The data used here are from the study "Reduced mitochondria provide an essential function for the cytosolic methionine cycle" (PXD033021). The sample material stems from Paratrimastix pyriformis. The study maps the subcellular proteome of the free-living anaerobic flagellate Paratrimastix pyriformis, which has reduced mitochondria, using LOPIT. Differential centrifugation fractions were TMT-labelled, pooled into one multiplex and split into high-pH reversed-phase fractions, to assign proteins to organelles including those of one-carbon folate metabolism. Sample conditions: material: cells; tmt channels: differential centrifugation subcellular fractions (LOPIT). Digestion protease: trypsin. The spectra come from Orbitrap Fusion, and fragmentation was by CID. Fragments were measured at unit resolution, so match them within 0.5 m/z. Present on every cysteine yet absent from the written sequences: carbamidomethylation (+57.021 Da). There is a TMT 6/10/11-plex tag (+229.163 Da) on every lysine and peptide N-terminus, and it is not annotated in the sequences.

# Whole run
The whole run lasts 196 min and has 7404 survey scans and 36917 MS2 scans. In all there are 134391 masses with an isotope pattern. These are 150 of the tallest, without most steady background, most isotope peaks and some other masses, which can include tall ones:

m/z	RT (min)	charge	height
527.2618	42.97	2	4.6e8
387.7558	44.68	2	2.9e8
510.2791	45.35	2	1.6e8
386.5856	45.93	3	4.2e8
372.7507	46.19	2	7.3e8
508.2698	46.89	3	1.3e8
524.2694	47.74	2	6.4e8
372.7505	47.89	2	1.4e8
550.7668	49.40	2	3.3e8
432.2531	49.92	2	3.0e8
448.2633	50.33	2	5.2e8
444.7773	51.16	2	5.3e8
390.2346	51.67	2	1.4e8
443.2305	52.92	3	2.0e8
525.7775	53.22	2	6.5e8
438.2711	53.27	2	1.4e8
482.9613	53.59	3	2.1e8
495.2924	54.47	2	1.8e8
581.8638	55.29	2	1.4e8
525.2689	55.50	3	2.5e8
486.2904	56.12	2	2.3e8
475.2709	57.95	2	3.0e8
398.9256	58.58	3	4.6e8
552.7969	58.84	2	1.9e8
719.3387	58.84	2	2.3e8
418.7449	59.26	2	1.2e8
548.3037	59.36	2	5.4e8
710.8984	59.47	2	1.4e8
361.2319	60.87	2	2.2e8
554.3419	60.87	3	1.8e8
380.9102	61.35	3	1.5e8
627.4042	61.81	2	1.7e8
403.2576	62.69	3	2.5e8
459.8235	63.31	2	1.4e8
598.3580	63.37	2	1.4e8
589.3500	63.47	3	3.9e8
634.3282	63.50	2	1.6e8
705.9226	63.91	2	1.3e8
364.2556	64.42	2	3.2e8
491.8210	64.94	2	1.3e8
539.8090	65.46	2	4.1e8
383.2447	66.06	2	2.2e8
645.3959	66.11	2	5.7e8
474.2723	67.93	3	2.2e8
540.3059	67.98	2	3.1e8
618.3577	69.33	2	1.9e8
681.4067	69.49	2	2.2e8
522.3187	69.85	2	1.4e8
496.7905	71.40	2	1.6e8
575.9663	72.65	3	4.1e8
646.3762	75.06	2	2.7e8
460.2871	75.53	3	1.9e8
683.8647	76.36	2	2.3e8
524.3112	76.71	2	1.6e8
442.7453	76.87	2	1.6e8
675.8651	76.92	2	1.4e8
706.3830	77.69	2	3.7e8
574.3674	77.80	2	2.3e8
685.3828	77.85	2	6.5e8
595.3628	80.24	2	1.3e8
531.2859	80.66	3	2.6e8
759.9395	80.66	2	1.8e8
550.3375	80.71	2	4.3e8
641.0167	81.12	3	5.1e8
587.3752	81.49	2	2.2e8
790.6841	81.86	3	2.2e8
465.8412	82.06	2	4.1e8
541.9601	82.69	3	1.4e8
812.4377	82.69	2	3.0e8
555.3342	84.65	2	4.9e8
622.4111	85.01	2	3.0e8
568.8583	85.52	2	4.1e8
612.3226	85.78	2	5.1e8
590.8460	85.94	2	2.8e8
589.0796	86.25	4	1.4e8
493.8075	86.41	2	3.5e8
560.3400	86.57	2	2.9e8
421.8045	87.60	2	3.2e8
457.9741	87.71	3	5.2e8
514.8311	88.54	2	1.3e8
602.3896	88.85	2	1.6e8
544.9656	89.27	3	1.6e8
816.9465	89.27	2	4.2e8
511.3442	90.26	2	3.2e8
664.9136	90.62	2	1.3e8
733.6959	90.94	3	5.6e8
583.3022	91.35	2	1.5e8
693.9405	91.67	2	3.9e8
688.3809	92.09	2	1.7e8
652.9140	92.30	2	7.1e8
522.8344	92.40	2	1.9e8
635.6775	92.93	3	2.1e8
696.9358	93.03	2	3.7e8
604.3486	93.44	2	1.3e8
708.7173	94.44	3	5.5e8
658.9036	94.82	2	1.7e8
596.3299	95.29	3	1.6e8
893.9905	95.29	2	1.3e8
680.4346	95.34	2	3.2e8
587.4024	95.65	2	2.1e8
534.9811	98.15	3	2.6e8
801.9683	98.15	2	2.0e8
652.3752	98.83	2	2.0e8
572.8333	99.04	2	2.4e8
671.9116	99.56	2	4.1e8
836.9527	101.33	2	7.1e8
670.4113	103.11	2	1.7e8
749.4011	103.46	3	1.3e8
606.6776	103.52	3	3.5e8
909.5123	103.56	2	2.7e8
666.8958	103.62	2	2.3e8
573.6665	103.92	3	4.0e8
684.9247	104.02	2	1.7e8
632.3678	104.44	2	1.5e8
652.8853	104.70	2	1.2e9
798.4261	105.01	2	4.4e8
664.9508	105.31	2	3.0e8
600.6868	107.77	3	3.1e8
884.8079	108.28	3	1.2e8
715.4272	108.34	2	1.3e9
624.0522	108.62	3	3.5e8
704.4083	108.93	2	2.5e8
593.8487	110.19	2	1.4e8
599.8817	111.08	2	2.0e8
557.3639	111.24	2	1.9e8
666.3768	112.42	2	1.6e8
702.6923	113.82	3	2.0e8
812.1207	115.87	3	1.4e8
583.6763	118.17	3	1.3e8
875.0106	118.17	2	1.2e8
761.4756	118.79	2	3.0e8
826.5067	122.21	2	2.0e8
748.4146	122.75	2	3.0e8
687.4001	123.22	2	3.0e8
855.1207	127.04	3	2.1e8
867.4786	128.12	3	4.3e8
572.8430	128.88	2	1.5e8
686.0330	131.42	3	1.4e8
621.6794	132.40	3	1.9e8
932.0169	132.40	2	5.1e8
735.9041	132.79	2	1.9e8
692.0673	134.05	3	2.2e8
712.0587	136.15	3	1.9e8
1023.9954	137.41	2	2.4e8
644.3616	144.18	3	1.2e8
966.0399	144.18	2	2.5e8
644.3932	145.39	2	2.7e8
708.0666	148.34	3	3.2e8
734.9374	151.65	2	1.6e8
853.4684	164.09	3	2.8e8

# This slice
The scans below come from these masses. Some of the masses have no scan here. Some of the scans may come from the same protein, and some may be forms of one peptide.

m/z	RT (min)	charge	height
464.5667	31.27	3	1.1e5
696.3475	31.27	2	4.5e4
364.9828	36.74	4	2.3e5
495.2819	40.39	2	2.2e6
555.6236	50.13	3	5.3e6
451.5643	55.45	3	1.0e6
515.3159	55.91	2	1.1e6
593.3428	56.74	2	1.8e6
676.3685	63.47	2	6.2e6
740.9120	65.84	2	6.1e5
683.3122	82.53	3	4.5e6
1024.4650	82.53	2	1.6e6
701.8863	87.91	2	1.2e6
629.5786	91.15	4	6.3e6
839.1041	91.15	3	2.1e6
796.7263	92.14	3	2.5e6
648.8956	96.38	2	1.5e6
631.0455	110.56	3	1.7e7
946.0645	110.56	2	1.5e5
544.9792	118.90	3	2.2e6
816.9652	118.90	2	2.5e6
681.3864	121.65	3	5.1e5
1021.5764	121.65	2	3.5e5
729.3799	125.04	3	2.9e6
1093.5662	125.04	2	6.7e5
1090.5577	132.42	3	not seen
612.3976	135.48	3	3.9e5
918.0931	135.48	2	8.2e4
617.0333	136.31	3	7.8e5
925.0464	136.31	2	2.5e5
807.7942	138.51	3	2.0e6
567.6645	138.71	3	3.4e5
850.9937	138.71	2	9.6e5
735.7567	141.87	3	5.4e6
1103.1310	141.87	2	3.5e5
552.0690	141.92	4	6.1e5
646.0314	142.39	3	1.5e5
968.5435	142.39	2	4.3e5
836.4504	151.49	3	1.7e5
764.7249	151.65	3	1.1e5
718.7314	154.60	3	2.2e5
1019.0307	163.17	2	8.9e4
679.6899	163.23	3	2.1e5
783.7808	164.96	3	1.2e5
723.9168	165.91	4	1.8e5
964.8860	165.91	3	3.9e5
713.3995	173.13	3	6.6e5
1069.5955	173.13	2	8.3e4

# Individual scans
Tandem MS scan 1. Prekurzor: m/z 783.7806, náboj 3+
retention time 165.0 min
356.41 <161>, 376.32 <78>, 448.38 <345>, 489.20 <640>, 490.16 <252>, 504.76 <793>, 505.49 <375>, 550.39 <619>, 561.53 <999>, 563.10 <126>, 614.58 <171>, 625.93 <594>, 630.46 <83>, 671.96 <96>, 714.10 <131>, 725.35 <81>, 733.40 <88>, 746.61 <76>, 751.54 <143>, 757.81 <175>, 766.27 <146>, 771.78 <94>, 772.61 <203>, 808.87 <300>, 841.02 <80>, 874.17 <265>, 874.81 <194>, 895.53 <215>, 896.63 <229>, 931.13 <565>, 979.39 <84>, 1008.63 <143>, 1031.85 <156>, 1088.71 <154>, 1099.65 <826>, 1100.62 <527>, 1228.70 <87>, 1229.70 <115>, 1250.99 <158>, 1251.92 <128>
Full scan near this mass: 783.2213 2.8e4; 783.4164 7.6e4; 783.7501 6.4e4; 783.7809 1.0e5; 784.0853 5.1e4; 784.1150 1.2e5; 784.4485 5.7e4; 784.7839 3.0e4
Call: AISLPALLLEPDEQNDLLR
Confidence: good, 90%
Assigned peaks: b9 2+ 561.53; y9 1099.65; y9 2+ 550.39; b10 2+ 625.93; y9 isotope 1100.62; b7 2+ 448.38; b7 895.53; b4 614.58; b5 2+ 356.41; b10 1250.99; b17 2+ 1031.85; b8 1008.63; b10 isotope 1251.92; y10 1228.70; y5 630.46

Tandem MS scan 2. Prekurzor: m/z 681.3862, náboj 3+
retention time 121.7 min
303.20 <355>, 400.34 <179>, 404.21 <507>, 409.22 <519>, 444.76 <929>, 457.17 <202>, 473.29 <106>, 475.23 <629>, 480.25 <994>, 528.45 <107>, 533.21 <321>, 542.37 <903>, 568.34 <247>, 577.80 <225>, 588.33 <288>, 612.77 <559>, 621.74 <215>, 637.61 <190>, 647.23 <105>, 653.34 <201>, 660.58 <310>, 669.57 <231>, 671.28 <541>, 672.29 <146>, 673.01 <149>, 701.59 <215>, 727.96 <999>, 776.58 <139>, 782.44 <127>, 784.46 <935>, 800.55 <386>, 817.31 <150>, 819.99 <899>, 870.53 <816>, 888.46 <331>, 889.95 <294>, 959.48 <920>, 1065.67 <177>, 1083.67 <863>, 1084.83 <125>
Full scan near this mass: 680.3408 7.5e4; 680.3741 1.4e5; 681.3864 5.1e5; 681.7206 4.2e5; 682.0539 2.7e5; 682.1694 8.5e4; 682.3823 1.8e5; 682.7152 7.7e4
Call: GSSADLGAAPSVVILATGAR
Confidence: firm, 99%
Assigned peaks: b14 2+ 727.96; b15 2+ 784.46; b9 959.48; y11 2+ 542.37; b16 2+ 819.99; y11 1083.67; b17 2+ 870.53; y5 475.23; b13 2+ 671.28; y4 404.21; y8 800.55; y3 303.20; b8 888.46; b18-H2O 2+ 889.95; y6 588.33; y12 2+ 577.80; b12 2+ 621.74; y7 701.59; y5-H2O 457.17; y11-H2O 1065.67; b7 817.31; y8-H2O or y17-H2O 2+ 782.44; y11 isotope 1084.83; b5 647.23

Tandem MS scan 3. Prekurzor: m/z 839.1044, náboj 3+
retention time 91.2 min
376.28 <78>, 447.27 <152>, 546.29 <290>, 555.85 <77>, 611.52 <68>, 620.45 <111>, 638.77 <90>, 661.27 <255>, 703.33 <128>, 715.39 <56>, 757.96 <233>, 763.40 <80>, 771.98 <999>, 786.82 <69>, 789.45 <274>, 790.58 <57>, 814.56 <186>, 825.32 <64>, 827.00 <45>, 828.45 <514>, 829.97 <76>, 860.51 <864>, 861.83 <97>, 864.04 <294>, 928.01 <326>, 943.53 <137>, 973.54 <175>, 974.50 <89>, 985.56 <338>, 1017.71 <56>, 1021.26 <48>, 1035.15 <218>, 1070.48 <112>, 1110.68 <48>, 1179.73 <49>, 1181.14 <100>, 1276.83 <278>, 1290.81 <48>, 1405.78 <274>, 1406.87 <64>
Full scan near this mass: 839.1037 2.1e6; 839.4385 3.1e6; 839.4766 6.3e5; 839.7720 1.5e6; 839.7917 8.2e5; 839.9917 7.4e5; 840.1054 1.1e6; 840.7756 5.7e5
Call: HNAYVEFADEHIAQDVAK
Confidence: firm, 99%
Assigned peaks: b11 2+ 771.98; y6 860.51; b12 2+ 828.45; b15 2+ 985.56; b14 2+ 928.01; b13 2+ 864.04; y3 546.29; b9 1276.83; y5 789.45; b10 1405.78; y4 661.27; b16 2+ 1035.15; b5 814.56; y7 973.54; y2 447.27; b6 943.53; b10 2+ 703.33; b17 2+ 1070.48; y9 2+ 620.45; b9 2+ 638.77; y7 isotope 974.50; y1 376.28; y8 2+ 555.85; y12 2+ 786.82; y9-H2O 2+ 611.52; b10 isotope 1406.87; y5 isotope 790.58; b4 715.39; y8 1110.68

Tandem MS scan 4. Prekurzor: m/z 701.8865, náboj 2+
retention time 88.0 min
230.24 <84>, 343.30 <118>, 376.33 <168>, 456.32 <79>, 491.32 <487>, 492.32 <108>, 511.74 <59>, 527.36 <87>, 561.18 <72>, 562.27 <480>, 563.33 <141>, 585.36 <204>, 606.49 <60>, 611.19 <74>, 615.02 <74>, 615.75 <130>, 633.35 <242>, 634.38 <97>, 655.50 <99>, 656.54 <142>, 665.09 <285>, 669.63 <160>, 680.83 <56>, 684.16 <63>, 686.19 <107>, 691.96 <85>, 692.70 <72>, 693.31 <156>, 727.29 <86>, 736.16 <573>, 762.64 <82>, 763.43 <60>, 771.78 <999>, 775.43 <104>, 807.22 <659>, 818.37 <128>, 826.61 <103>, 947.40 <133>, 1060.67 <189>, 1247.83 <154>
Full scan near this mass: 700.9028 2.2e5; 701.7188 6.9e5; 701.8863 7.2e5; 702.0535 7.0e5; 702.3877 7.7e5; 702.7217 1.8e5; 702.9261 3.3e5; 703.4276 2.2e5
Call: LLELQNCGAR
Confidence: fair, 70%
Assigned peaks: b3 585.36; y9 1060.67; y8 947.40; y7 818.37; b1 343.30; b5 826.61; b2 456.32; precursor-H2O 2+ 692.70

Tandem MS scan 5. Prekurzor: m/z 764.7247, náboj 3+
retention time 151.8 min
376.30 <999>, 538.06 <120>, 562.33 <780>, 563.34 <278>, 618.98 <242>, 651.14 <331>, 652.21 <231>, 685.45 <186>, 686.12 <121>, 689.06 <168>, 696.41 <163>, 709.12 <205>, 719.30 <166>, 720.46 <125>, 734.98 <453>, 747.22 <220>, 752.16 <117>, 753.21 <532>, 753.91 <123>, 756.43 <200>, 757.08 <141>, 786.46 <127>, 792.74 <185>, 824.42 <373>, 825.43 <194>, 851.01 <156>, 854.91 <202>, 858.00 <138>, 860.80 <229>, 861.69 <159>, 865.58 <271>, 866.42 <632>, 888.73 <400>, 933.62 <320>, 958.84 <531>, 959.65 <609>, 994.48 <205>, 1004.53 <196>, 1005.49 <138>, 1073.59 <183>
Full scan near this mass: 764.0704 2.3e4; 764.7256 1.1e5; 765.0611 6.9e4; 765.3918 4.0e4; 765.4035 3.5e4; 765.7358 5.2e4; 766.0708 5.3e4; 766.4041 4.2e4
Call: QDAELFASYDVDFWK
Confidence: firm, 99%
Assigned peaks: y1 376.30; y2 562.33; b14 2+ 958.84; b11 2+ 734.98; y4 824.42; b6 933.62; y2 isotope 563.34; b9-H2O 2+ 618.98; b7 1004.53; y4 isotope 825.43; b10 2+ 685.45; b8-H2O 1073.59; b7 isotope 1005.49; b5 786.46; y10 2+ 753.91

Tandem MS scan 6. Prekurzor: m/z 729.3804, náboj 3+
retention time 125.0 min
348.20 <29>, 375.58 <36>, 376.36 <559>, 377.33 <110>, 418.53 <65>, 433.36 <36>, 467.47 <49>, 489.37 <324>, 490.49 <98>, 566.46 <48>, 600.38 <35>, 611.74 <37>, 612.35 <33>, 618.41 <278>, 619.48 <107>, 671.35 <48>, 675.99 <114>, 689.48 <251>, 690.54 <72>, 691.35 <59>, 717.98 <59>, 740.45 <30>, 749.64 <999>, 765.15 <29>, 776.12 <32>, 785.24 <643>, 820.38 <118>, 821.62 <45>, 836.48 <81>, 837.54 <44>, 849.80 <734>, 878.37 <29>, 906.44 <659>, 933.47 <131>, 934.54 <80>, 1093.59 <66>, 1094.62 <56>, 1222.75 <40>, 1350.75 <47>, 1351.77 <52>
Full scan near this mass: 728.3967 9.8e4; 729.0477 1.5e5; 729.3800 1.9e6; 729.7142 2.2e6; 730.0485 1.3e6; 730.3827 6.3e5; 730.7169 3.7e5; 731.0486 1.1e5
Call: TCSLELCEQFAELK
Confidence: firm, 99%
Assigned peaks: b10 2+ 749.64; b12 2+ 849.80; b11 2+ 785.24; y1 376.36; y2 489.37; y3 618.41; y4 689.48; b6 933.47; b5 820.38; b9 2+ 675.99; y1 isotope 377.33; y3 isotope 619.48; y2 isotope 490.49; y5 836.48; b6 isotope 934.54; y4 isotope 690.54; y4-H2O 671.35; b9 1350.75; y5 isotope 837.54; b8 2+ 611.74; y3-H2O 600.38

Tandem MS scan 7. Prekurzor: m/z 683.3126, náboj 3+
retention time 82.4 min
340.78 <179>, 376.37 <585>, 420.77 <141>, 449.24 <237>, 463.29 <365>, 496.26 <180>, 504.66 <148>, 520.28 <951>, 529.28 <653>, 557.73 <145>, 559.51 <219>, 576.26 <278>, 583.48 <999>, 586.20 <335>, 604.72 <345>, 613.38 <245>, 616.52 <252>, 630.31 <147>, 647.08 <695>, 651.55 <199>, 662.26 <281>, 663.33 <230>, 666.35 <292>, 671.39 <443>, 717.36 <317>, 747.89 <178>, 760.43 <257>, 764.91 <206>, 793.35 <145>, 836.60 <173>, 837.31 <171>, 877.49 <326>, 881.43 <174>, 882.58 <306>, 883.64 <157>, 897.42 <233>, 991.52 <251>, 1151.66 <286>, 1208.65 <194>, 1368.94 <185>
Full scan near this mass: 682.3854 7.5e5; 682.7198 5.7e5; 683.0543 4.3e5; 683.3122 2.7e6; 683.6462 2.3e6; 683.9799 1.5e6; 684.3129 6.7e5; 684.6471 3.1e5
Call: LWSTCGGCGCCGSK
Confidence: firm, 99%
Assigned peaks: y3 520.28; b2 or y7 2+ 529.28; y1 376.37; y2 463.29; b9 2+ 604.72; y9 2+ 586.20; b5 877.49; y10 2+ 666.35; b8 1151.66; y4-H2O 662.26; b8 2+ 576.26; y12 2+ 760.43; b3 616.52; b7 991.52; y6 2+ 449.24; y6 897.42; b11 2+ 764.91; b9 1208.65; b7 2+ 496.26; y4 2+ 340.78; b13 2+ 837.31; y8 2+ 557.73; b12 2+ 793.35; y5 2+ 420.77

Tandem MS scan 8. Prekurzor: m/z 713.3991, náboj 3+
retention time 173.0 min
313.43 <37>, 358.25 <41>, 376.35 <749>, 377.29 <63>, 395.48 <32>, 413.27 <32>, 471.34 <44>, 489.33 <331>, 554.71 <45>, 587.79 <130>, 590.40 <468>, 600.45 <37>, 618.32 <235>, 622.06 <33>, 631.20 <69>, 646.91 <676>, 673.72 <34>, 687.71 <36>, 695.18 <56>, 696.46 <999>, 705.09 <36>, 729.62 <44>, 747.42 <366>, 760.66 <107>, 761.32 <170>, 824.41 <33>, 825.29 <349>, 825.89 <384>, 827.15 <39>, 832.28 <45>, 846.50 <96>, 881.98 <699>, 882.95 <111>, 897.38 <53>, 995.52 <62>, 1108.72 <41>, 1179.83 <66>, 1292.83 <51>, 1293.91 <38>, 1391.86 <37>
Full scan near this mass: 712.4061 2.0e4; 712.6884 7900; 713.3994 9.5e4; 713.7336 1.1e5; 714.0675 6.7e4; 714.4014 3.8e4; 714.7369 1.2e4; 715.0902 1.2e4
Call: EAAMEAYIALVEELK
Confidence: firm, 99%
Assigned peaks: b11 2+ 696.46; y1 376.35; b14 2+ 881.98; b10 2+ 646.91; b9 2+ 590.40; b13 2+ 825.89; y4 747.42; y2 489.33; y3 618.32; b5 761.32; b12 2+ 760.66; y5 846.50; y1 isotope 377.29; b7 995.52; b10 1292.83; b6 832.28; b8 2+ 554.71; y2-H2O 471.34; b8 1108.72; y1-H2O 358.25; b10 isotope 1293.91; b11 1391.86; y3-H2O 600.45

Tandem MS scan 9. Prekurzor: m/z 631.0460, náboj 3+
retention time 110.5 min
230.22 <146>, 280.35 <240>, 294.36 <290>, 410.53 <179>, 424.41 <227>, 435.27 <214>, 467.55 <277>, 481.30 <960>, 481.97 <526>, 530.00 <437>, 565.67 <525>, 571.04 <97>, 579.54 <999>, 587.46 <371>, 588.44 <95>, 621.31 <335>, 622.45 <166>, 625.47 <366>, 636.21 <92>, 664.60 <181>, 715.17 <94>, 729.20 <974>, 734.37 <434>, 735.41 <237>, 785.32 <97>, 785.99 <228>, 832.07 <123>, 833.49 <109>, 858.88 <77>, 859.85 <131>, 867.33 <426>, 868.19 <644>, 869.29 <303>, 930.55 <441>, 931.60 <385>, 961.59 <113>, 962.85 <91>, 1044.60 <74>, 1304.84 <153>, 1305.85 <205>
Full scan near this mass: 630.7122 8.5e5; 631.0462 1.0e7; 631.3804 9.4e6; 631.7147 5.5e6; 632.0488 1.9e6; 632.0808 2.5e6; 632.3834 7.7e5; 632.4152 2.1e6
Call: KPYNPVLGEIFR
Confidence: firm, 99%
Assigned peaks: b6 2+ 579.54; b9 2+ 729.20; b4 2+ 481.30; y8 930.55; b5 2+ 530.00; y6 734.37; b1 587.46; y5 621.31; b1 2+ 294.36; y6 isotope 735.41; b3 2+ 424.41; y3 435.27; b8 2+ 664.60; y5 isotope 622.45; y11 1304.84; b4 961.59; y7 833.49; b10 2+ 785.32; b1 isotope 588.44; b7 2+ 636.21; b11 2+ 858.88; y9 1044.60

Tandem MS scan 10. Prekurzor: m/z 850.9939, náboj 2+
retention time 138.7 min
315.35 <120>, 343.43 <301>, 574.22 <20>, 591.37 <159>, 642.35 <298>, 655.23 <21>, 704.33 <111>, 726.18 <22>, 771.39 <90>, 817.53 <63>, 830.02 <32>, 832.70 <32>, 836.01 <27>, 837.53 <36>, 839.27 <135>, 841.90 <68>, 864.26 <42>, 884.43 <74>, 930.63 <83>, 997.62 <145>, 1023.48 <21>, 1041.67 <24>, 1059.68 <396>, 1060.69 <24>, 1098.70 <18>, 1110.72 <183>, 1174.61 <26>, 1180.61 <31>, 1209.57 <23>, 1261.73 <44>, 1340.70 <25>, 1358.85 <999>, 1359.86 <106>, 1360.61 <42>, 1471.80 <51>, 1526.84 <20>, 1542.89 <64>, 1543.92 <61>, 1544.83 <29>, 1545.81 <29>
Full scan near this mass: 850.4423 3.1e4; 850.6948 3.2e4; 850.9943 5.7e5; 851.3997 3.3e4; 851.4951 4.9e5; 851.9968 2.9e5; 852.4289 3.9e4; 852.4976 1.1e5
Call: LPSDELILPYVGR
Confidence: firm, 99%
Assigned peaks: y12 1358.85; y9 1059.68; b1 343.43; b4 642.35; b8 1110.72; y5 591.37; b7 997.62; a1 315.35; y6 704.33; y12 isotope 1359.86; b5 771.39; y8 930.63; b6 884.43; y7 817.53; y11 1261.73; y10 1174.61; y12-H2O 1340.70; y9 isotope 1060.69; y9-H2O 1041.67; b12 1526.84; y5-NH3 574.22

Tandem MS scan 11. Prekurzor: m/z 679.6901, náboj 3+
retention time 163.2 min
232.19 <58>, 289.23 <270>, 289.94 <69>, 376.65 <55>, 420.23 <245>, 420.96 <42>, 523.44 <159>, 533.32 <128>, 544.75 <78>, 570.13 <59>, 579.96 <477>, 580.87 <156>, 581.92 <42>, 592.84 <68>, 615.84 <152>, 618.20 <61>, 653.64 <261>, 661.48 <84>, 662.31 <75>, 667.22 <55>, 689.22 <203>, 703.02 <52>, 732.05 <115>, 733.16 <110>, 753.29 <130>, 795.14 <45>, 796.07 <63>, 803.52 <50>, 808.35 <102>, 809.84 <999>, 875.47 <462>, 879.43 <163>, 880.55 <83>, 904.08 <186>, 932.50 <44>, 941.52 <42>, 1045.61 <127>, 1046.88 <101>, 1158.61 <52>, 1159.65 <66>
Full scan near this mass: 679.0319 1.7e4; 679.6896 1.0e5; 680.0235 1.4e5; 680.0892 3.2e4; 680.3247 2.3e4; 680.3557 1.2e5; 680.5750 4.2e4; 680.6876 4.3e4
Call: LVSEEEEIFAQIMGGR
Confidence: firm, 99%
Assigned peaks: b12 2+ 809.84; b8 2+ 579.96; y3 289.23; b9 2+ 653.64; y4 420.23; b10 2+ 689.22; y8 879.43; b7 2+ 523.44; b11 2+ 753.29; y5 533.32; b7 1045.61; y6 661.48; y8 isotope 880.55; y2 232.19; b8 1158.61

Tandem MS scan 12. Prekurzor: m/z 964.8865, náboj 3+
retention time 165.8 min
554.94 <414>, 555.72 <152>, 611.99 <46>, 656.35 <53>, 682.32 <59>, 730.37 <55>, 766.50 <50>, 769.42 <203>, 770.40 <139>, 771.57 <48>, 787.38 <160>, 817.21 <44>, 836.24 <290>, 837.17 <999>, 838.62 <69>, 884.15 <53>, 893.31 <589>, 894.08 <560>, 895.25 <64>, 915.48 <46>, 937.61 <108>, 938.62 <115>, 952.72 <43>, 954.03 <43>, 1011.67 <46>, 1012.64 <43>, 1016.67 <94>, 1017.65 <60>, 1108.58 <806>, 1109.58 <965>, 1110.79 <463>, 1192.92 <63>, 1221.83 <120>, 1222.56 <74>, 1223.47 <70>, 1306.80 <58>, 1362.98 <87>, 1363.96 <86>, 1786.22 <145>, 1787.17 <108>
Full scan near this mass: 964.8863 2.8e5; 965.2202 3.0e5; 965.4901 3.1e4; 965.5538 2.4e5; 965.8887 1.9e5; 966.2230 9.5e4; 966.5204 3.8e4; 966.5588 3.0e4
Call: ALELLPAPSALGPLVLPPPGSSPDAQR
Confidence: good, 90%
Assigned peaks: y11 1108.58; b16 2+ 893.31; y11 2+ 554.94; b5 769.42; b14 2+ 787.38; y12 1221.83; b7 937.61; b8-H2O 1016.67; b12 1362.98; b12 isotope 1363.96; a6 838.62; b10 1192.92; b8-H2O isotope 1017.65; b16-H2O 2+ 884.15; y10 1011.67

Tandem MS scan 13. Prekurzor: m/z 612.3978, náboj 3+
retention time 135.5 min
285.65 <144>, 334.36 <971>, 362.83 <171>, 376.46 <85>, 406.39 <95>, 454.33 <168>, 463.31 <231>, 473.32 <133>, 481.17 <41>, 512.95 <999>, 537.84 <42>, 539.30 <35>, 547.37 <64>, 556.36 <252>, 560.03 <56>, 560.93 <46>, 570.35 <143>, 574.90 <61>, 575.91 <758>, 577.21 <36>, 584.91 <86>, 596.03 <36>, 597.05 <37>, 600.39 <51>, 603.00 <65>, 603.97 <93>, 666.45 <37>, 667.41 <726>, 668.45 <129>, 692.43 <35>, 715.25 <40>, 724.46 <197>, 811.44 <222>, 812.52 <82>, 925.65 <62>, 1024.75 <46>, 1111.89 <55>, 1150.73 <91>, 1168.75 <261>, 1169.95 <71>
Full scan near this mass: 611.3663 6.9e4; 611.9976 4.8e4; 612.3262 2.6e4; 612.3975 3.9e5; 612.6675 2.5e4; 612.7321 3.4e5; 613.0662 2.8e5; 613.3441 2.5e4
Call: LVLVGTLVSGPPPK
Confidence: firm, 99%
Assigned peaks: b8 2+ 512.95; y4 2+ 334.36; b10-H2O 2+ 575.91; y4 667.41; b10 1168.75; b9 2+ 556.36; b7 2+ 463.31; y6 811.44; y5 724.46; y5 2+ 362.83; b7-H2O 2+ 454.33; y3 2+ 285.65; y3 570.35; y2 473.32; y4 isotope 668.45; y6 2+ 406.39; b10-H2O 1150.73; b10 2+ 584.91; y1 376.46; b9-H2O 2+ 547.37; b7 925.65; b9 1111.89; b8 1024.75

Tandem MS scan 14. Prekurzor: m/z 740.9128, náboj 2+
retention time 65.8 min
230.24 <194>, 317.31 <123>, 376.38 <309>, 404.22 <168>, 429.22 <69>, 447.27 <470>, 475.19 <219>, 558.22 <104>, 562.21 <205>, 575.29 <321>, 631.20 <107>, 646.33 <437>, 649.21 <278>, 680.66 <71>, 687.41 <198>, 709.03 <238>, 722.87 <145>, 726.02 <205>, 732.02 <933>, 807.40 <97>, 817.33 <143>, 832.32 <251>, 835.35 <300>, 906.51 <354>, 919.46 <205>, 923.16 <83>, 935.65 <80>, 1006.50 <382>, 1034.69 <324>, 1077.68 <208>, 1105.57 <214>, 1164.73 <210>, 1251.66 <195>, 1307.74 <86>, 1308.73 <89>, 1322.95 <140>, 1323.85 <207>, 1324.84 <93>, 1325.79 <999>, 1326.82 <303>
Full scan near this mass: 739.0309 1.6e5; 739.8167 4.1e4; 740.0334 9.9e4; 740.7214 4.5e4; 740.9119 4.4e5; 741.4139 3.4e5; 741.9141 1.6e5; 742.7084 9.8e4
Call: SSASSWAQAK
Confidence: firm, 99%
Assigned peaks: precursor-H2O 2+ 732.02; y2 or a3 447.27; y4 646.33; y7 1006.50; b7 906.51; b8 1034.69; y3 575.29; y1 or a2 376.38; b6 835.35; b5 649.21; y5 832.32; b3 475.19; b9 1105.57; y9 1164.73; y8 1077.68; y6 919.46; b4 562.21; b2 404.22; b6-H2O 817.33; b1 317.31; b5-H2O 631.20; y3-NH3 558.22; a6 807.40; y2-H2O 429.22

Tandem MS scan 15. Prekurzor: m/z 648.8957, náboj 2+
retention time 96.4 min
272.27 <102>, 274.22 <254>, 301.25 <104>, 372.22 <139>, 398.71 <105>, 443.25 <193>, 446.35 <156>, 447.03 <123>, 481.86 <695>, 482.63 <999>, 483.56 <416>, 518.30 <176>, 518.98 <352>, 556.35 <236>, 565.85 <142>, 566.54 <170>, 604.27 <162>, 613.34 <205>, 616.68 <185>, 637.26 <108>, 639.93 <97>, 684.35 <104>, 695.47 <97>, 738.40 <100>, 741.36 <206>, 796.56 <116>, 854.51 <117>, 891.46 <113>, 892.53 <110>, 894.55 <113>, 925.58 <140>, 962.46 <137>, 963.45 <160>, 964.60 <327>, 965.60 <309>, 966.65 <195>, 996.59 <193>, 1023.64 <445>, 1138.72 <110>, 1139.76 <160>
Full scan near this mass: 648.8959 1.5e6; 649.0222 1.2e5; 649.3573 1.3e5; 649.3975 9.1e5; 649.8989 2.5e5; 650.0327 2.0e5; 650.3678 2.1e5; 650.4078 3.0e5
Call: AAALGPLAEVR
Confidence: firm, 99%
Assigned peaks: b9 1023.64; y2 274.22; b4 556.35; y7 741.36; b5 613.34; b3 443.25; y10 996.59; y9 925.58; b2 372.22; y8 854.51; b8 894.55; b1 301.25; y6 684.35; precursor-H2O 2+ 639.93

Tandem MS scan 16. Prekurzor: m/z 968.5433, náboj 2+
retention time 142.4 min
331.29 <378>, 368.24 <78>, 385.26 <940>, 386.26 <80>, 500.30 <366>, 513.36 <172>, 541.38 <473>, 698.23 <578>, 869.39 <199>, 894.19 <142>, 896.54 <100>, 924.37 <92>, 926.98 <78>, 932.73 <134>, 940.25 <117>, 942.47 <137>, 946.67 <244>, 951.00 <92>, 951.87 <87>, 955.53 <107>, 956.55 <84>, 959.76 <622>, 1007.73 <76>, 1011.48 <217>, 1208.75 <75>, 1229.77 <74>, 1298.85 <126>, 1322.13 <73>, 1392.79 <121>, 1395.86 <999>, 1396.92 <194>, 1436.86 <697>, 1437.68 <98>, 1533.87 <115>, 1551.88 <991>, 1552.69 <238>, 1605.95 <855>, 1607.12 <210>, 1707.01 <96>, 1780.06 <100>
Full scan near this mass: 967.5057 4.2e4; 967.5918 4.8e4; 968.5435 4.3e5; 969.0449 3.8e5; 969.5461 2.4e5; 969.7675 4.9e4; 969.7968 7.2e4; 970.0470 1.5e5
Call: TPLPPMQTLLDDPLR
Confidence: firm, 99%
Assigned peaks: y12 1395.86; b12 1551.88; y3 385.26; y14 1605.95; b11 1436.86; precursor-H2O 2+ 959.76; y12 2+ 698.23; b3 541.38; b1 331.29; y4 500.30; b12 isotope 1552.69; y14 isotope 1607.12; y12 isotope 1396.92; a3 513.36; y8 942.47; y11 1298.85; b12-H2O 1533.87; b11 isotope 1437.68; y3 isotope 386.26; y3-NH3 368.24; b9 1208.75

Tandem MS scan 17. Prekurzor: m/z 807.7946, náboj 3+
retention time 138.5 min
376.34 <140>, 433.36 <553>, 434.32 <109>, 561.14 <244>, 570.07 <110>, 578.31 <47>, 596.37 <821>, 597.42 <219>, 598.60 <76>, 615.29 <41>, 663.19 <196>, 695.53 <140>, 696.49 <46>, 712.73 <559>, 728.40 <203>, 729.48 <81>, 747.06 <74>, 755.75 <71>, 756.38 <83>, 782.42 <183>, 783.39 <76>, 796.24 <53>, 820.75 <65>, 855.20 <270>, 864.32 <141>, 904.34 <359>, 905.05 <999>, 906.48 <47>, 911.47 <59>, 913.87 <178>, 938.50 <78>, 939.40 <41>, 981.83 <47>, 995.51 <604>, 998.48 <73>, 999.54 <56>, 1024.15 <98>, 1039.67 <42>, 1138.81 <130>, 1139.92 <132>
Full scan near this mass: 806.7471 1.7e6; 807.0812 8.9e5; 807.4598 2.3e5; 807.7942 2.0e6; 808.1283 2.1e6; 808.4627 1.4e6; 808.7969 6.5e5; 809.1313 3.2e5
Call: ATVNLPLTVGEVSESVYGK
Confidence: firm, 99%
Assigned peaks: y3 596.37; b17 2+ 995.51; b12 2+ 712.73; y2 433.36; y15 2+ 904.34; b15-H2O 2+ 855.20; b9-H2O 2+ 561.14; b5 728.40; b11 2+ 663.19; y5 782.42; b16 2+ 913.87; b15 2+ 864.32; y1 376.34; y4 695.53; b9 1138.81; b9 2+ 570.07; y2 isotope 434.32; b13 2+ 756.38; b5 isotope 729.48; b7 938.50; y5 isotope 783.39; b13-H2O 2+ 747.06; y7 998.48; b14 2+ 820.75; y6 911.47; y7 isotope 999.54; y3-H2O 578.31; y4 isotope 696.49; b8 1039.67; b7 isotope 939.40; b4 615.29

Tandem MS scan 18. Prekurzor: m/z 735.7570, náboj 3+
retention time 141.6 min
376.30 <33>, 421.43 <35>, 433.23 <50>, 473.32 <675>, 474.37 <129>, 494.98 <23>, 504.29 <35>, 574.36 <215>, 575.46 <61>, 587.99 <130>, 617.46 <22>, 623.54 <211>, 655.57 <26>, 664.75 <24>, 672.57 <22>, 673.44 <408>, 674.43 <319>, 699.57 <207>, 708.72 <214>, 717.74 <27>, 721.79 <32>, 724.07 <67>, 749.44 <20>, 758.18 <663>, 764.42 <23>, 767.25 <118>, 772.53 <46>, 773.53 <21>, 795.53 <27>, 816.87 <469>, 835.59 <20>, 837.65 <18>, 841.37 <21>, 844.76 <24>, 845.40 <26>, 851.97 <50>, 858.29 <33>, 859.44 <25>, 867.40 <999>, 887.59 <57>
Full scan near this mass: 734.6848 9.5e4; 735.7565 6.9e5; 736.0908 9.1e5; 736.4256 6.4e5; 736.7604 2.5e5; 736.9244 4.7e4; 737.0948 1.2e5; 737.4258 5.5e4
Call: SPSQVLFDAATSVVTPK
Confidence: good, 90%
Assigned peaks: b15 2+ 867.40; y2 473.32; b13-H2O 2+ 758.18; b14 2+ 816.87; y4 673.44; y3 574.36; b10 2+ 623.54; b9 2+ 587.99; y2 isotope 474.37; b13 2+ 767.25; y3 isotope 575.46; y5 772.53; y1 376.30; y5 isotope 773.53

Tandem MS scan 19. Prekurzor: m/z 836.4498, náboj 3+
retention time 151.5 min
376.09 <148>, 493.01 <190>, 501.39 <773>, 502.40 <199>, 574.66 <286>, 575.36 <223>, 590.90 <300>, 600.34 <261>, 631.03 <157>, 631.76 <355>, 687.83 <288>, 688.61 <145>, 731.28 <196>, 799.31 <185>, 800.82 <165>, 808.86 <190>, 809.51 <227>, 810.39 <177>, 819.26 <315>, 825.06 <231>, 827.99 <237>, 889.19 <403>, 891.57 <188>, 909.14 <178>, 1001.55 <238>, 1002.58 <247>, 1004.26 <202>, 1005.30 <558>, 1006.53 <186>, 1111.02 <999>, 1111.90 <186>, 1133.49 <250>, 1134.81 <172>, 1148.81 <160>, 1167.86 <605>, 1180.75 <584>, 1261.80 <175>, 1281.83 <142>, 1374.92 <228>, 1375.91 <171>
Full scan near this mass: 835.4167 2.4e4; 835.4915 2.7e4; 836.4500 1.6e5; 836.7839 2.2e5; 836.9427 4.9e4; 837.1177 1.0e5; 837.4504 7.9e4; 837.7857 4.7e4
Call: LDQTQSVFLIQNCMVNVIR
Confidence: firm, 99%
Assigned peaks: b17 2+ 1111.02; y4 501.39; y8 1005.30; b13 2+ 889.19; b9 2+ 631.76; b10 2+ 687.83; y5 600.34; y9 1133.49; b7 1001.55; b10 1374.92; b15 2+ 1004.26; y4 isotope 502.40; y6 731.28; b12 2+ 808.86; y7 891.57; b9 1261.80; b10 isotope 1375.91; b8 1148.81

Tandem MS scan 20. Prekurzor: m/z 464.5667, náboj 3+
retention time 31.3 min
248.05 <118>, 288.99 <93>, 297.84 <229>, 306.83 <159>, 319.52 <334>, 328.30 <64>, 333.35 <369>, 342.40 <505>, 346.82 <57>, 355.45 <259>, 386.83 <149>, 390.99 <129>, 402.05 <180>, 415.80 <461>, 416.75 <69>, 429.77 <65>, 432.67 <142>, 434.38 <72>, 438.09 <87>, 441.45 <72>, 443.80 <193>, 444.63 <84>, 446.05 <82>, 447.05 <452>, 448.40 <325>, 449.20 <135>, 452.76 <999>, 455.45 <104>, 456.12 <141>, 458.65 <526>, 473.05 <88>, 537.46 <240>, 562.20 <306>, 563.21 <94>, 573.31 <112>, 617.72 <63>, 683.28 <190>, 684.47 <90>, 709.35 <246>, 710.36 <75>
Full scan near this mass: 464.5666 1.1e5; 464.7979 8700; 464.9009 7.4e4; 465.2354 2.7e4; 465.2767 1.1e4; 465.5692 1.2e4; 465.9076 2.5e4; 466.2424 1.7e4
Call: HGSTAFNEGSR
Confidence: firm, 99%
Assigned peaks: precursor-H2O 3+ 458.65; b5 2+ 342.40; b6 2+ 415.80; b5-H2O 2+ 333.35; y4 448.40; y5 562.20; y6 2+ 355.45; y6 709.35; b8 2+ 537.46; b5 683.28; b4 2+ 306.83; y4 isotope 449.20; y7 2+ 390.99; y5 isotope 563.21; b5 isotope 684.47; b7 2+ 473.05; y6 isotope 710.36; y8 2+ 441.45

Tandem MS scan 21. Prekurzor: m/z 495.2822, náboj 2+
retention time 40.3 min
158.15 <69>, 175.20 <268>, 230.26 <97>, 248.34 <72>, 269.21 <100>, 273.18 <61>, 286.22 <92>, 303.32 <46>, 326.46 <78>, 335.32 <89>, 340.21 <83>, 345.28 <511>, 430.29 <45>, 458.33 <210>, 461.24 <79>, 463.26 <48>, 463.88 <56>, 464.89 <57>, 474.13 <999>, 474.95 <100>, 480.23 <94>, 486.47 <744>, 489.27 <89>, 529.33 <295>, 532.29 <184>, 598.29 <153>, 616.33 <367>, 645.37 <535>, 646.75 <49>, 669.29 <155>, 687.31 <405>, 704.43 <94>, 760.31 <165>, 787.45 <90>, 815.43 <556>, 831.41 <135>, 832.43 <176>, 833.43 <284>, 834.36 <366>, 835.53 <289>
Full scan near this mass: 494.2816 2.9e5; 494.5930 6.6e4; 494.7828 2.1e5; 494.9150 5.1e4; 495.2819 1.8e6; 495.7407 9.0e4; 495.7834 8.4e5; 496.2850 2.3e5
Call: DIASAQR
Confidence: good, 90%
Could also be: DLASAQR (speculative, 5%)
Assigned peaks, assuming the first: precursor-H2O 2+ 486.47; b6 815.43; y6 645.37; b1 345.28; b5 687.31; b4 616.33; b3 529.33; y1 175.20; b2 458.33; y5 532.29; b5-H2O 669.29; b4-H2O 598.29; y2-NH3 286.22; a6 787.45; y4 461.24; y1-NH3 158.15; y2 303.32; a2 430.29

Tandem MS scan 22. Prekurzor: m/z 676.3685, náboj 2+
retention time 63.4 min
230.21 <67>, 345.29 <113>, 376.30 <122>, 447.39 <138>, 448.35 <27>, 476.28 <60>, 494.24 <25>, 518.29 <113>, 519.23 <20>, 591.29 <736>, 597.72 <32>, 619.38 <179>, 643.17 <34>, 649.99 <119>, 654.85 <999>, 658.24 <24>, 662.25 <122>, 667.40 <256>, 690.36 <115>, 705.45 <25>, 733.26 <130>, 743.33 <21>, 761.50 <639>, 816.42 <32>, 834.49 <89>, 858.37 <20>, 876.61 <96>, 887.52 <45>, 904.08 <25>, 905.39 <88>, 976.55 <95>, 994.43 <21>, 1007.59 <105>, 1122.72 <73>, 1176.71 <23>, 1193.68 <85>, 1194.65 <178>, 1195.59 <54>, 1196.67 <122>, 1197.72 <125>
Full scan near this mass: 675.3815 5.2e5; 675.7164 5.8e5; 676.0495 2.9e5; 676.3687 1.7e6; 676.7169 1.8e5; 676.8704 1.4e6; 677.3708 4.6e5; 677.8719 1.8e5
Call: DMDAATAAK
Confidence: firm, 99%
Assigned peaks: b3 591.29; y6 761.50; precursor-H2O 2+ 667.40; y4 619.38; y2 447.39; b5 733.26; y1 376.30; b4 662.25; y5 690.36; y3 518.29; b1 345.29; y8 1007.59; y7 876.61; b8 976.55; b6 834.49; b7 905.39; b2 476.28; b7-H2O 887.52; b6-H2O 816.42; a5 705.45; y6-H2O 743.33; y7-H2O 858.37; y3 isotope 519.23

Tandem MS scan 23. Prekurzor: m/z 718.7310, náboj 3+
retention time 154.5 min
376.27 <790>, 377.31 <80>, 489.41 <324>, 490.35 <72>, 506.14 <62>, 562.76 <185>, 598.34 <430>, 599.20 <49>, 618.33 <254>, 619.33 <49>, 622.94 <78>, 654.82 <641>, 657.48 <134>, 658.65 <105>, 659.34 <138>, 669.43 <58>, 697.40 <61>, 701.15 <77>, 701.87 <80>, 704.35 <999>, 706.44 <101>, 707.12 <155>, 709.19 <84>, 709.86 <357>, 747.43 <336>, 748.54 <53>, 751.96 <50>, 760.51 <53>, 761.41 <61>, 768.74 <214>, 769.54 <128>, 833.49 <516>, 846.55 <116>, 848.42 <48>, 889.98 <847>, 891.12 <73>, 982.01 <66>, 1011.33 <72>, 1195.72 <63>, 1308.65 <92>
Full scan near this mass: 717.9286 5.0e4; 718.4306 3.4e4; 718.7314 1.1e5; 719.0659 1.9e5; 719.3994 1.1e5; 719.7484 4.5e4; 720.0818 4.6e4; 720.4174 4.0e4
Against scan 8, the neutral mass is about 16.00 Da heavier. Recurring here: scan 8's y1, y2, y3, y4 and y5. Moved by the same mass, divided by the ion's charge: scan 8's b6 to 848.42, b7 to 1011.33, b8 2+ to 562.76, b9 2+ to 598.34, b10 to 1308.65.
Call: EAAM(+15.99)EAYIALVEELK
Confidence: firm, 99%
Assigned peaks: b11 2+ 704.35; b14 2+ 889.98; y1 376.27; b10 2+ 654.82; b13 2+ 833.49; b9 2+ 598.34; y4 747.43; y2 489.41; y3 618.33; b12 2+ 768.74; b8 2+ 562.76; y5 846.55; b10 1308.65; y1 isotope 377.31; y2 isotope 490.35; b7 1011.33; b9 1195.72; b7 2+ 506.14; y4 isotope 748.54; y3 isotope 619.33; b6 848.42

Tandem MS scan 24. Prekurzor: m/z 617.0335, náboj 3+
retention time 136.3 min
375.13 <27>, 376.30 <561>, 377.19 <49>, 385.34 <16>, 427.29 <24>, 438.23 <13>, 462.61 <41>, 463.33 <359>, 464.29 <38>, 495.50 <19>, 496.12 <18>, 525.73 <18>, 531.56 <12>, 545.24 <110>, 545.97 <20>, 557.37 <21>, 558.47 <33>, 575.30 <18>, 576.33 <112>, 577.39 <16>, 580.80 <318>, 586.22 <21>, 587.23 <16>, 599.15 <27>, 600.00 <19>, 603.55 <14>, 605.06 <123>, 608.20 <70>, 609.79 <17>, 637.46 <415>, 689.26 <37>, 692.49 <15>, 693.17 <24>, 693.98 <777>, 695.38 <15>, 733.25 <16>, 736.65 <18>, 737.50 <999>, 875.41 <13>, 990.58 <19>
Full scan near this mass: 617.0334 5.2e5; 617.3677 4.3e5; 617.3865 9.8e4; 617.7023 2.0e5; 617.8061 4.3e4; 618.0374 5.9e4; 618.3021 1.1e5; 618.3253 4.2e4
Call: FEQAAVDVALLSK
Confidence: firm, 99%
Assigned peaks: b11 2+ 693.98; y1 376.30; b10 2+ 637.46; y2 463.33; b9 2+ 580.80; y3 576.33; b8 2+ 545.24; y2 isotope 464.29; y3-H2O 558.47; y3 isotope 577.39

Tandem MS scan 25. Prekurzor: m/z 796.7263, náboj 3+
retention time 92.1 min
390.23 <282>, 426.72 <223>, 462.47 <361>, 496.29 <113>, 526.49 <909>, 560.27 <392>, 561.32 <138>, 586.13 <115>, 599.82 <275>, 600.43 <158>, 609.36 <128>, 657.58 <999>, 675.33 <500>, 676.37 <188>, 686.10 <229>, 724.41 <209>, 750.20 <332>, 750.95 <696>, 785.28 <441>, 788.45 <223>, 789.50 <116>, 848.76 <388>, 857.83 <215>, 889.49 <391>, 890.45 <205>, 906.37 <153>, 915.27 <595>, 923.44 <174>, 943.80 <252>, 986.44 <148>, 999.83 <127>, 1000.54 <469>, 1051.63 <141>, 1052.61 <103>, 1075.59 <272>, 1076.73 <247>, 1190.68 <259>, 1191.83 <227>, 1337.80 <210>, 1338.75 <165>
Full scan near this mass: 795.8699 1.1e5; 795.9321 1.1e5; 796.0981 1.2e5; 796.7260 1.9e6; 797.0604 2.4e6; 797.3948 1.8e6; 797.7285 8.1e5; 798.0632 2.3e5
Call: EHIDQAQFDGETLDGLSQR
Confidence: firm, 99%
Assigned peaks: b9 2+ 657.58; b7 2+ 526.49; b14 2+ 915.27; y6 675.33; y5 560.27; y8 889.49; b6 2+ 462.47; b11 2+ 750.20; y3 390.23; b8 2+ 599.82; y10 1075.59; y11 1190.68; b15 2+ 943.80; b10 2+ 686.10; y11 isotope 1191.83; b5 2+ 426.72; y7 788.45; b13 2+ 857.83; y12 1337.80; b4 724.41; y6 isotope 676.37; b6 923.44; y12 isotope 1338.75; b7 1051.63; y5 isotope 561.32; b3 609.36; b16 2+ 999.83; y7 isotope 789.50; b2 496.29; b7 isotope 1052.61

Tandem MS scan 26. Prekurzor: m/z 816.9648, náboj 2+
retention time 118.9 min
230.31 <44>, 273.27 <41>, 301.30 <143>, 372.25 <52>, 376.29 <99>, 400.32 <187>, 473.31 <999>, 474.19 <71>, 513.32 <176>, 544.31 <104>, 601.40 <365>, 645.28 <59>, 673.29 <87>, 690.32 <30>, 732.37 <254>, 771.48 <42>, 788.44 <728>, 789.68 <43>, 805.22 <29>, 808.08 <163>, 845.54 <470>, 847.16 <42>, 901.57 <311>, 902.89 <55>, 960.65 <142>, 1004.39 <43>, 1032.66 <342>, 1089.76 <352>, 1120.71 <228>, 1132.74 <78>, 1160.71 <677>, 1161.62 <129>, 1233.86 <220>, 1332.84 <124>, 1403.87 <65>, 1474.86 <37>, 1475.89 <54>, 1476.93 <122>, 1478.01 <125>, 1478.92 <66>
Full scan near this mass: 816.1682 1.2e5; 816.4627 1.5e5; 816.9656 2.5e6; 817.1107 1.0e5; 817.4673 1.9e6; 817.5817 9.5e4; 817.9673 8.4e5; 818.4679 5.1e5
Call: AVLCDLMGAPK
Confidence: firm, 99%
Assigned peaks: y2 473.31; b5 788.44; b9 1160.71; y6 845.54; y4 601.40; b8 1089.76; b7 1032.66; b6 901.57; y5 732.37; y8 1120.71; y9 1233.86; b2 400.32; b3 513.32; precursor-H2O 2+ 808.08; b1 301.30; y7 960.65; b9 isotope 1161.62; y10 1332.84; y3 544.31; y1 376.29; b4 673.29; a9 1132.74; y2 isotope 474.19; a4 645.28; a2 372.25; b5-NH3 771.48; a1 273.27

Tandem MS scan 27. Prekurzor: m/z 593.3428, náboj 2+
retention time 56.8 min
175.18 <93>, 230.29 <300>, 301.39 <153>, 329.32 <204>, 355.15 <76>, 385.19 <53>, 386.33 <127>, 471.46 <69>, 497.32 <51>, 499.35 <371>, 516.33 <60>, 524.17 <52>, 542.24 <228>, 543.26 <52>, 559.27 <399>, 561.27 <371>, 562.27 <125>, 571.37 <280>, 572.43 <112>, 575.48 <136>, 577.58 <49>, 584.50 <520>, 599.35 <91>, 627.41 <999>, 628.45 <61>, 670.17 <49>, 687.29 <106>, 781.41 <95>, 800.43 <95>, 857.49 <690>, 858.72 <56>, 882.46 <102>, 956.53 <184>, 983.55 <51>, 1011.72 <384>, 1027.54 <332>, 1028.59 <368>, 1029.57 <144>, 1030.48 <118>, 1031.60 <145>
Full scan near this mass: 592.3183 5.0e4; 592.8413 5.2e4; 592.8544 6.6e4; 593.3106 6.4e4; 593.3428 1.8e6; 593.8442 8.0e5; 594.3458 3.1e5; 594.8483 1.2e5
Call: VGLQPGTER
Confidence: firm, 99%
Assigned peaks: b4 627.41; y8 857.49; precursor-H2O 2+ 584.50; y5 559.27; b8 1011.72; b3 499.35; y5-NH3 542.24; b1 329.32; a1 301.39; b2 386.33; y6 687.29; b7 882.46; b6 781.41; y7 800.43; y1 175.18; a4 599.35; a3 471.46; b4 isotope 628.45; y5-NH3 isotope 543.26; a8 983.55; y6-NH3 670.17

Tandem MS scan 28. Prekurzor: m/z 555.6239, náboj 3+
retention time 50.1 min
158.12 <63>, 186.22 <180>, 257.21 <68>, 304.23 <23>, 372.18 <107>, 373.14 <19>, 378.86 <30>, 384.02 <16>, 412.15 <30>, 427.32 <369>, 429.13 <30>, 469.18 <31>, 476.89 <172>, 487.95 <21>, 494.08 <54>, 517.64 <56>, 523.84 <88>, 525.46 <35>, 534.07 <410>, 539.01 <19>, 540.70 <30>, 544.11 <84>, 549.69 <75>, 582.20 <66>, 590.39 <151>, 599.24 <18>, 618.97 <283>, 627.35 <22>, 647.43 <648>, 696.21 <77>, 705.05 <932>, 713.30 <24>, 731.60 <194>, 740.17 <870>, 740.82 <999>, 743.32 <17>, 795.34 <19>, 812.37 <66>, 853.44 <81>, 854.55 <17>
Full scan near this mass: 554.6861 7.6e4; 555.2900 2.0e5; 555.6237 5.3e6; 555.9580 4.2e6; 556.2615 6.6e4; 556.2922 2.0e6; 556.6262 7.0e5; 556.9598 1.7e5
Call: none found

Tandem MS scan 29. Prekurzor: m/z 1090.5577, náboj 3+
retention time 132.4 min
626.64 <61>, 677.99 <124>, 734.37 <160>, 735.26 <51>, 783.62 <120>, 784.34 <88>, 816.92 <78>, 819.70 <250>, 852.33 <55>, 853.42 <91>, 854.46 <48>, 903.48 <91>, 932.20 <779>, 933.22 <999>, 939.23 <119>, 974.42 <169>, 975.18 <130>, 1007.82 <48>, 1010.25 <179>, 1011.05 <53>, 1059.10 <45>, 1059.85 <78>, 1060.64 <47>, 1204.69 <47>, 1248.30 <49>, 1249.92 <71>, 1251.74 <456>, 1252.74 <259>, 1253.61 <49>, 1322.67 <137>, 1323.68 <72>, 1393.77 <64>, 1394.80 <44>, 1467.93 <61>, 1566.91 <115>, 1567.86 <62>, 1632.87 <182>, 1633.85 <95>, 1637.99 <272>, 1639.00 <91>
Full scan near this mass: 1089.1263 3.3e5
Call: GGPLGDGDSGLAAGIVAPAAAAPDGEGPGPEGLAR
Confidence: tentative, 60%
Assigned peaks: y13 1251.74; b17 1637.99; y13 isotope 1252.74; b17 2+ 819.70; y18 1632.87; b22 2+ 1010.25; b21 2+ 974.42; b15 2+ 734.37; y14 1322.67; b14 2+ 677.99; b7 783.62; b20 2+ 939.23; b16 1566.91; y18 isotope 1633.85; b19 2+ 903.48; y9 853.42; b17 isotope 1639.00; y18 2+ 816.92; y14 isotope 1323.68; y15 1393.77; b16 isotope 1567.86; b15 1467.93; y13 2+ 626.64; y9 isotope 854.46; y15 isotope 1394.80

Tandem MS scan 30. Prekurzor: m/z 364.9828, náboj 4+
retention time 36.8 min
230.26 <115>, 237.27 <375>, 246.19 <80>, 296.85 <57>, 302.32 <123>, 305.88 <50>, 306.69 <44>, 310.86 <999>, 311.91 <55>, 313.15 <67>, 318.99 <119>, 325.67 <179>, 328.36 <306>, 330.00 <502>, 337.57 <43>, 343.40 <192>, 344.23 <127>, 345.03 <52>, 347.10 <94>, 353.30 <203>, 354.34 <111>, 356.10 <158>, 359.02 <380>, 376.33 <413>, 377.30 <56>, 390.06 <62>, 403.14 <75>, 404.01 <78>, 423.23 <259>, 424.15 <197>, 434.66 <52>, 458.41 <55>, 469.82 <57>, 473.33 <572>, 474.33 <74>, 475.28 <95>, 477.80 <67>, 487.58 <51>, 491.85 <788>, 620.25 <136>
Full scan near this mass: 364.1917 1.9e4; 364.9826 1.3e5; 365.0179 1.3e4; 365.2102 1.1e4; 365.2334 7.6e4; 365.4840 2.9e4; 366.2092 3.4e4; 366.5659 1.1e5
Call: unidentified

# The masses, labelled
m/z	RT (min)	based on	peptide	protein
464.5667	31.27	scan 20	HGSTAFNEGSR	Histidine phosphatase family protein (A0ABQ8UPT9)
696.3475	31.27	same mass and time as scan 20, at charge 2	HGSTAFNEGSR	Histidine phosphatase family protein (A0ABQ8UPT9)
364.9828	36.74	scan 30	unknown	-
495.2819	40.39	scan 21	DIASAQR	Threonine synthase (A0ABQ8UNS8)
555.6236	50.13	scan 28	unknown	-
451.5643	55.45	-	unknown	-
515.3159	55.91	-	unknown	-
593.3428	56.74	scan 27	VGLQPGTER	Nuclear pore complex protein (A0ABQ8UPK1)
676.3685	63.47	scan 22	DMDAATAAK	Oxysterol-binding protein-related protein 8 (A0ABQ8UJ28)
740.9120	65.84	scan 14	SSASSWAQAK	Uncharacterized protein (A0ABQ8UTE6)
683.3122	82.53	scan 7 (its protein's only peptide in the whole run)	LWSTCGGCGCCGSK	Ctype lysozyme/alpha-lactalbumin superfamily protein (A0ABQ8UH89) (rests on one peptide)
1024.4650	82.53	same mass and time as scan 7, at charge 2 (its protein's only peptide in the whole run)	LWSTCGGCGCCGSK	Ctype lysozyme/alpha-lactalbumin superfamily protein (A0ABQ8UH89) (rests on one peptide)
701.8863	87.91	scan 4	LLELQNCGAR (uncertain)	Uncharacterized protein (A0ABQ8UTE6), if the peptide is right
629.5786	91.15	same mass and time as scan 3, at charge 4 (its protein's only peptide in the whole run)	HNAYVEFADEHIAQDVAK	FHA domain-interacting nucleolar phosphoprotein (A0ABQ8UUE3) (rests on one peptide)
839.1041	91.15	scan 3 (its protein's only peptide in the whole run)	HNAYVEFADEHIAQDVAK	FHA domain-interacting nucleolar phosphoprotein (A0ABQ8UUE3) (rests on one peptide)
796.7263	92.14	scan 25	EHIDQAQFDGETLDGLSQR	Histidine phosphatase family protein (A0ABQ8UPT9)
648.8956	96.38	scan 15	AAALGPLAEVR	Nuclear pore complex protein (A0ABQ8UPK1)
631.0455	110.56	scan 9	KPYNPVLGEIFR	Oxysterol-binding protein-related protein 8 (A0ABQ8UJ28)
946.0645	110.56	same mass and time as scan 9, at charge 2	KPYNPVLGEIFR	Oxysterol-binding protein-related protein 8 (A0ABQ8UJ28)
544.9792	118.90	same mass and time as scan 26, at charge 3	AVLCDLMGAPK	Histidine phosphatase family protein (A0ABQ8UPT9)
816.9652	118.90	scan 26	AVLCDLMGAPK	Histidine phosphatase family protein (A0ABQ8UPT9)
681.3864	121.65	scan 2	GSSADLGAAPSVVILATGAR	Nuclear pore complex protein (A0ABQ8UPK1)
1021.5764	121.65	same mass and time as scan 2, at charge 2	GSSADLGAAPSVVILATGAR	Nuclear pore complex protein (A0ABQ8UPK1)
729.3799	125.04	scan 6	TCSLELCEQFAELK	Threonine synthase (A0ABQ8UNS8)
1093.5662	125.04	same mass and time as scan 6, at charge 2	TCSLELCEQFAELK	Threonine synthase (A0ABQ8UNS8)
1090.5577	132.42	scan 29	GGPLGDGDSGLAAGIVAPAAAAPDGEGPGPEGLAR (uncertain)	Nuclear pore complex protein (A0ABQ8UPK1), if the peptide is right
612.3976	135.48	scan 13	LVLVGTLVSGPPPK	Nuclear pore complex protein (A0ABQ8UPK1)
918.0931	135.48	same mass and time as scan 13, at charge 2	LVLVGTLVSGPPPK	Nuclear pore complex protein (A0ABQ8UPK1)
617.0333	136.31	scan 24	FEQAAVDVALLSK	Acyl-CoA-binding protein (A0ABQ8U9A5)
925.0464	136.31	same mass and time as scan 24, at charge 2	FEQAAVDVALLSK	Acyl-CoA-binding protein (A0ABQ8U9A5)
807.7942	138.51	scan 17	ATVNLPLTVGEVSESVYGK	DUF214 family protein (A0ABQ8UV89)
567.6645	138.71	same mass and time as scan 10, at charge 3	LPSDELILPYVGR	Nuclear pore complex protein (A0ABQ8UPK1)
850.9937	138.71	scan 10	LPSDELILPYVGR	Nuclear pore complex protein (A0ABQ8UPK1)
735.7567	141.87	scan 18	SPSQVLFDAATSVVTPK	Oxysterol-binding protein-related protein 8 (A0ABQ8UJ28)
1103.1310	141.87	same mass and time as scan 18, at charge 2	SPSQVLFDAATSVVTPK	Oxysterol-binding protein-related protein 8 (A0ABQ8UJ28)
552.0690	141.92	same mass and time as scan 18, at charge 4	SPSQVLFDAATSVVTPK	Oxysterol-binding protein-related protein 8 (A0ABQ8UJ28)
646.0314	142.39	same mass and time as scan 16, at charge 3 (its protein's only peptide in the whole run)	TPLPPMQTLLDDPLR	CCA tRNA nucleotidyltransferase (A0ABQ8UP47) (rests on one peptide)
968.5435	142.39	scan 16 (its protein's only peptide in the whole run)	TPLPPMQTLLDDPLR	CCA tRNA nucleotidyltransferase (A0ABQ8UP47) (rests on one peptide)
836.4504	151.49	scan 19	LDQTQSVFLIQNCMVNVIR	Nuclear pore complex protein (A0ABQ8UPK1)
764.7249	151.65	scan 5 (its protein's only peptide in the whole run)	QDAELFASYDVDFWK	Alpha-galactosidase (A0ABQ8UT85) (rests on one peptide)
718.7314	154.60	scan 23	EAAM(+15.99)EAYIALVEELK	Acyl-CoA-binding protein (A0ABQ8U9A5)
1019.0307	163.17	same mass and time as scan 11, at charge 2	LVSEEEEIFAQIMGGR	Uncharacterized protein (A0ABQ8UTE6)
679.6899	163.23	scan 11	LVSEEEEIFAQIMGGR	Uncharacterized protein (A0ABQ8UTE6)
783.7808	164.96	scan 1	AISLPALLLEPDEQNDLLR	Uncharacterized protein (A0ABQ8UTE6)
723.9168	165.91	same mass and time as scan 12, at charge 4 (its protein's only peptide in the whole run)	ALELLPAPSALGPLVLPPPGSSPDAQR	Uncharacterized protein (A0ABQ8UM04) (rests on one peptide)
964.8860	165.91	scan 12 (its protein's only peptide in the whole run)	ALELLPAPSALGPLVLPPPGSSPDAQR	Uncharacterized protein (A0ABQ8UM04) (rests on one peptide)
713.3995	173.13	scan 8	EAAMEAYIALVEELK	Acyl-CoA-binding protein (A0ABQ8U9A5)
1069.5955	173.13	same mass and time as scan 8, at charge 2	EAAMEAYIALVEELK	Acyl-CoA-binding protein (A0ABQ8U9A5)

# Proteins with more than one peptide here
- Scans 1, 11 and 14: 3 peptides of Uncharacterized protein (PAPYR_3076, A0ABQ8UTE6). These scans cover residues 629-647, 799-814 and 1509-1518 of its 1648 residues. Scan 4 may belong here too.
- Scans 2, 10, 13, 15, 19 and 27: 6 peptides of Nuclear pore complex protein (PAPYR_4394, A0ABQ8UPK1). These scans cover residues 77-95, 708-721, 945-955, 2553-2565, 2992-3000 and 3147-3166 of its 3324 residues. Scan 29 may belong here too.
- Scans 6 and 21: 2 peptides of Threonine synthase (PAPYR_2661, A0ABQ8UNS8). These scans cover residues 218-231 and 399-405 of its 444 residues.
- Scans 8, 23 and 24: 2 peptides of Acyl-CoA-binding protein (PAPYR_9084, A0ABQ8U9A5). These scans cover residues 145-157 and 207-221 of its 223 residues.
- Scans 9, 18 and 22: 3 peptides of Oxysterol-binding protein-related protein 8 (PAPYR_5827, A0ABQ8UJ28). These scans cover residues 145-156, 361-377 and 405-413 of its 513 residues.
- Scans 20, 25 and 26: 3 peptides of Histidine phosphatase family protein (PAPYR_4111, A0ABQ8UPT9). These scans cover residues 21-31, 139-157 and 185-195 of its 240 residues.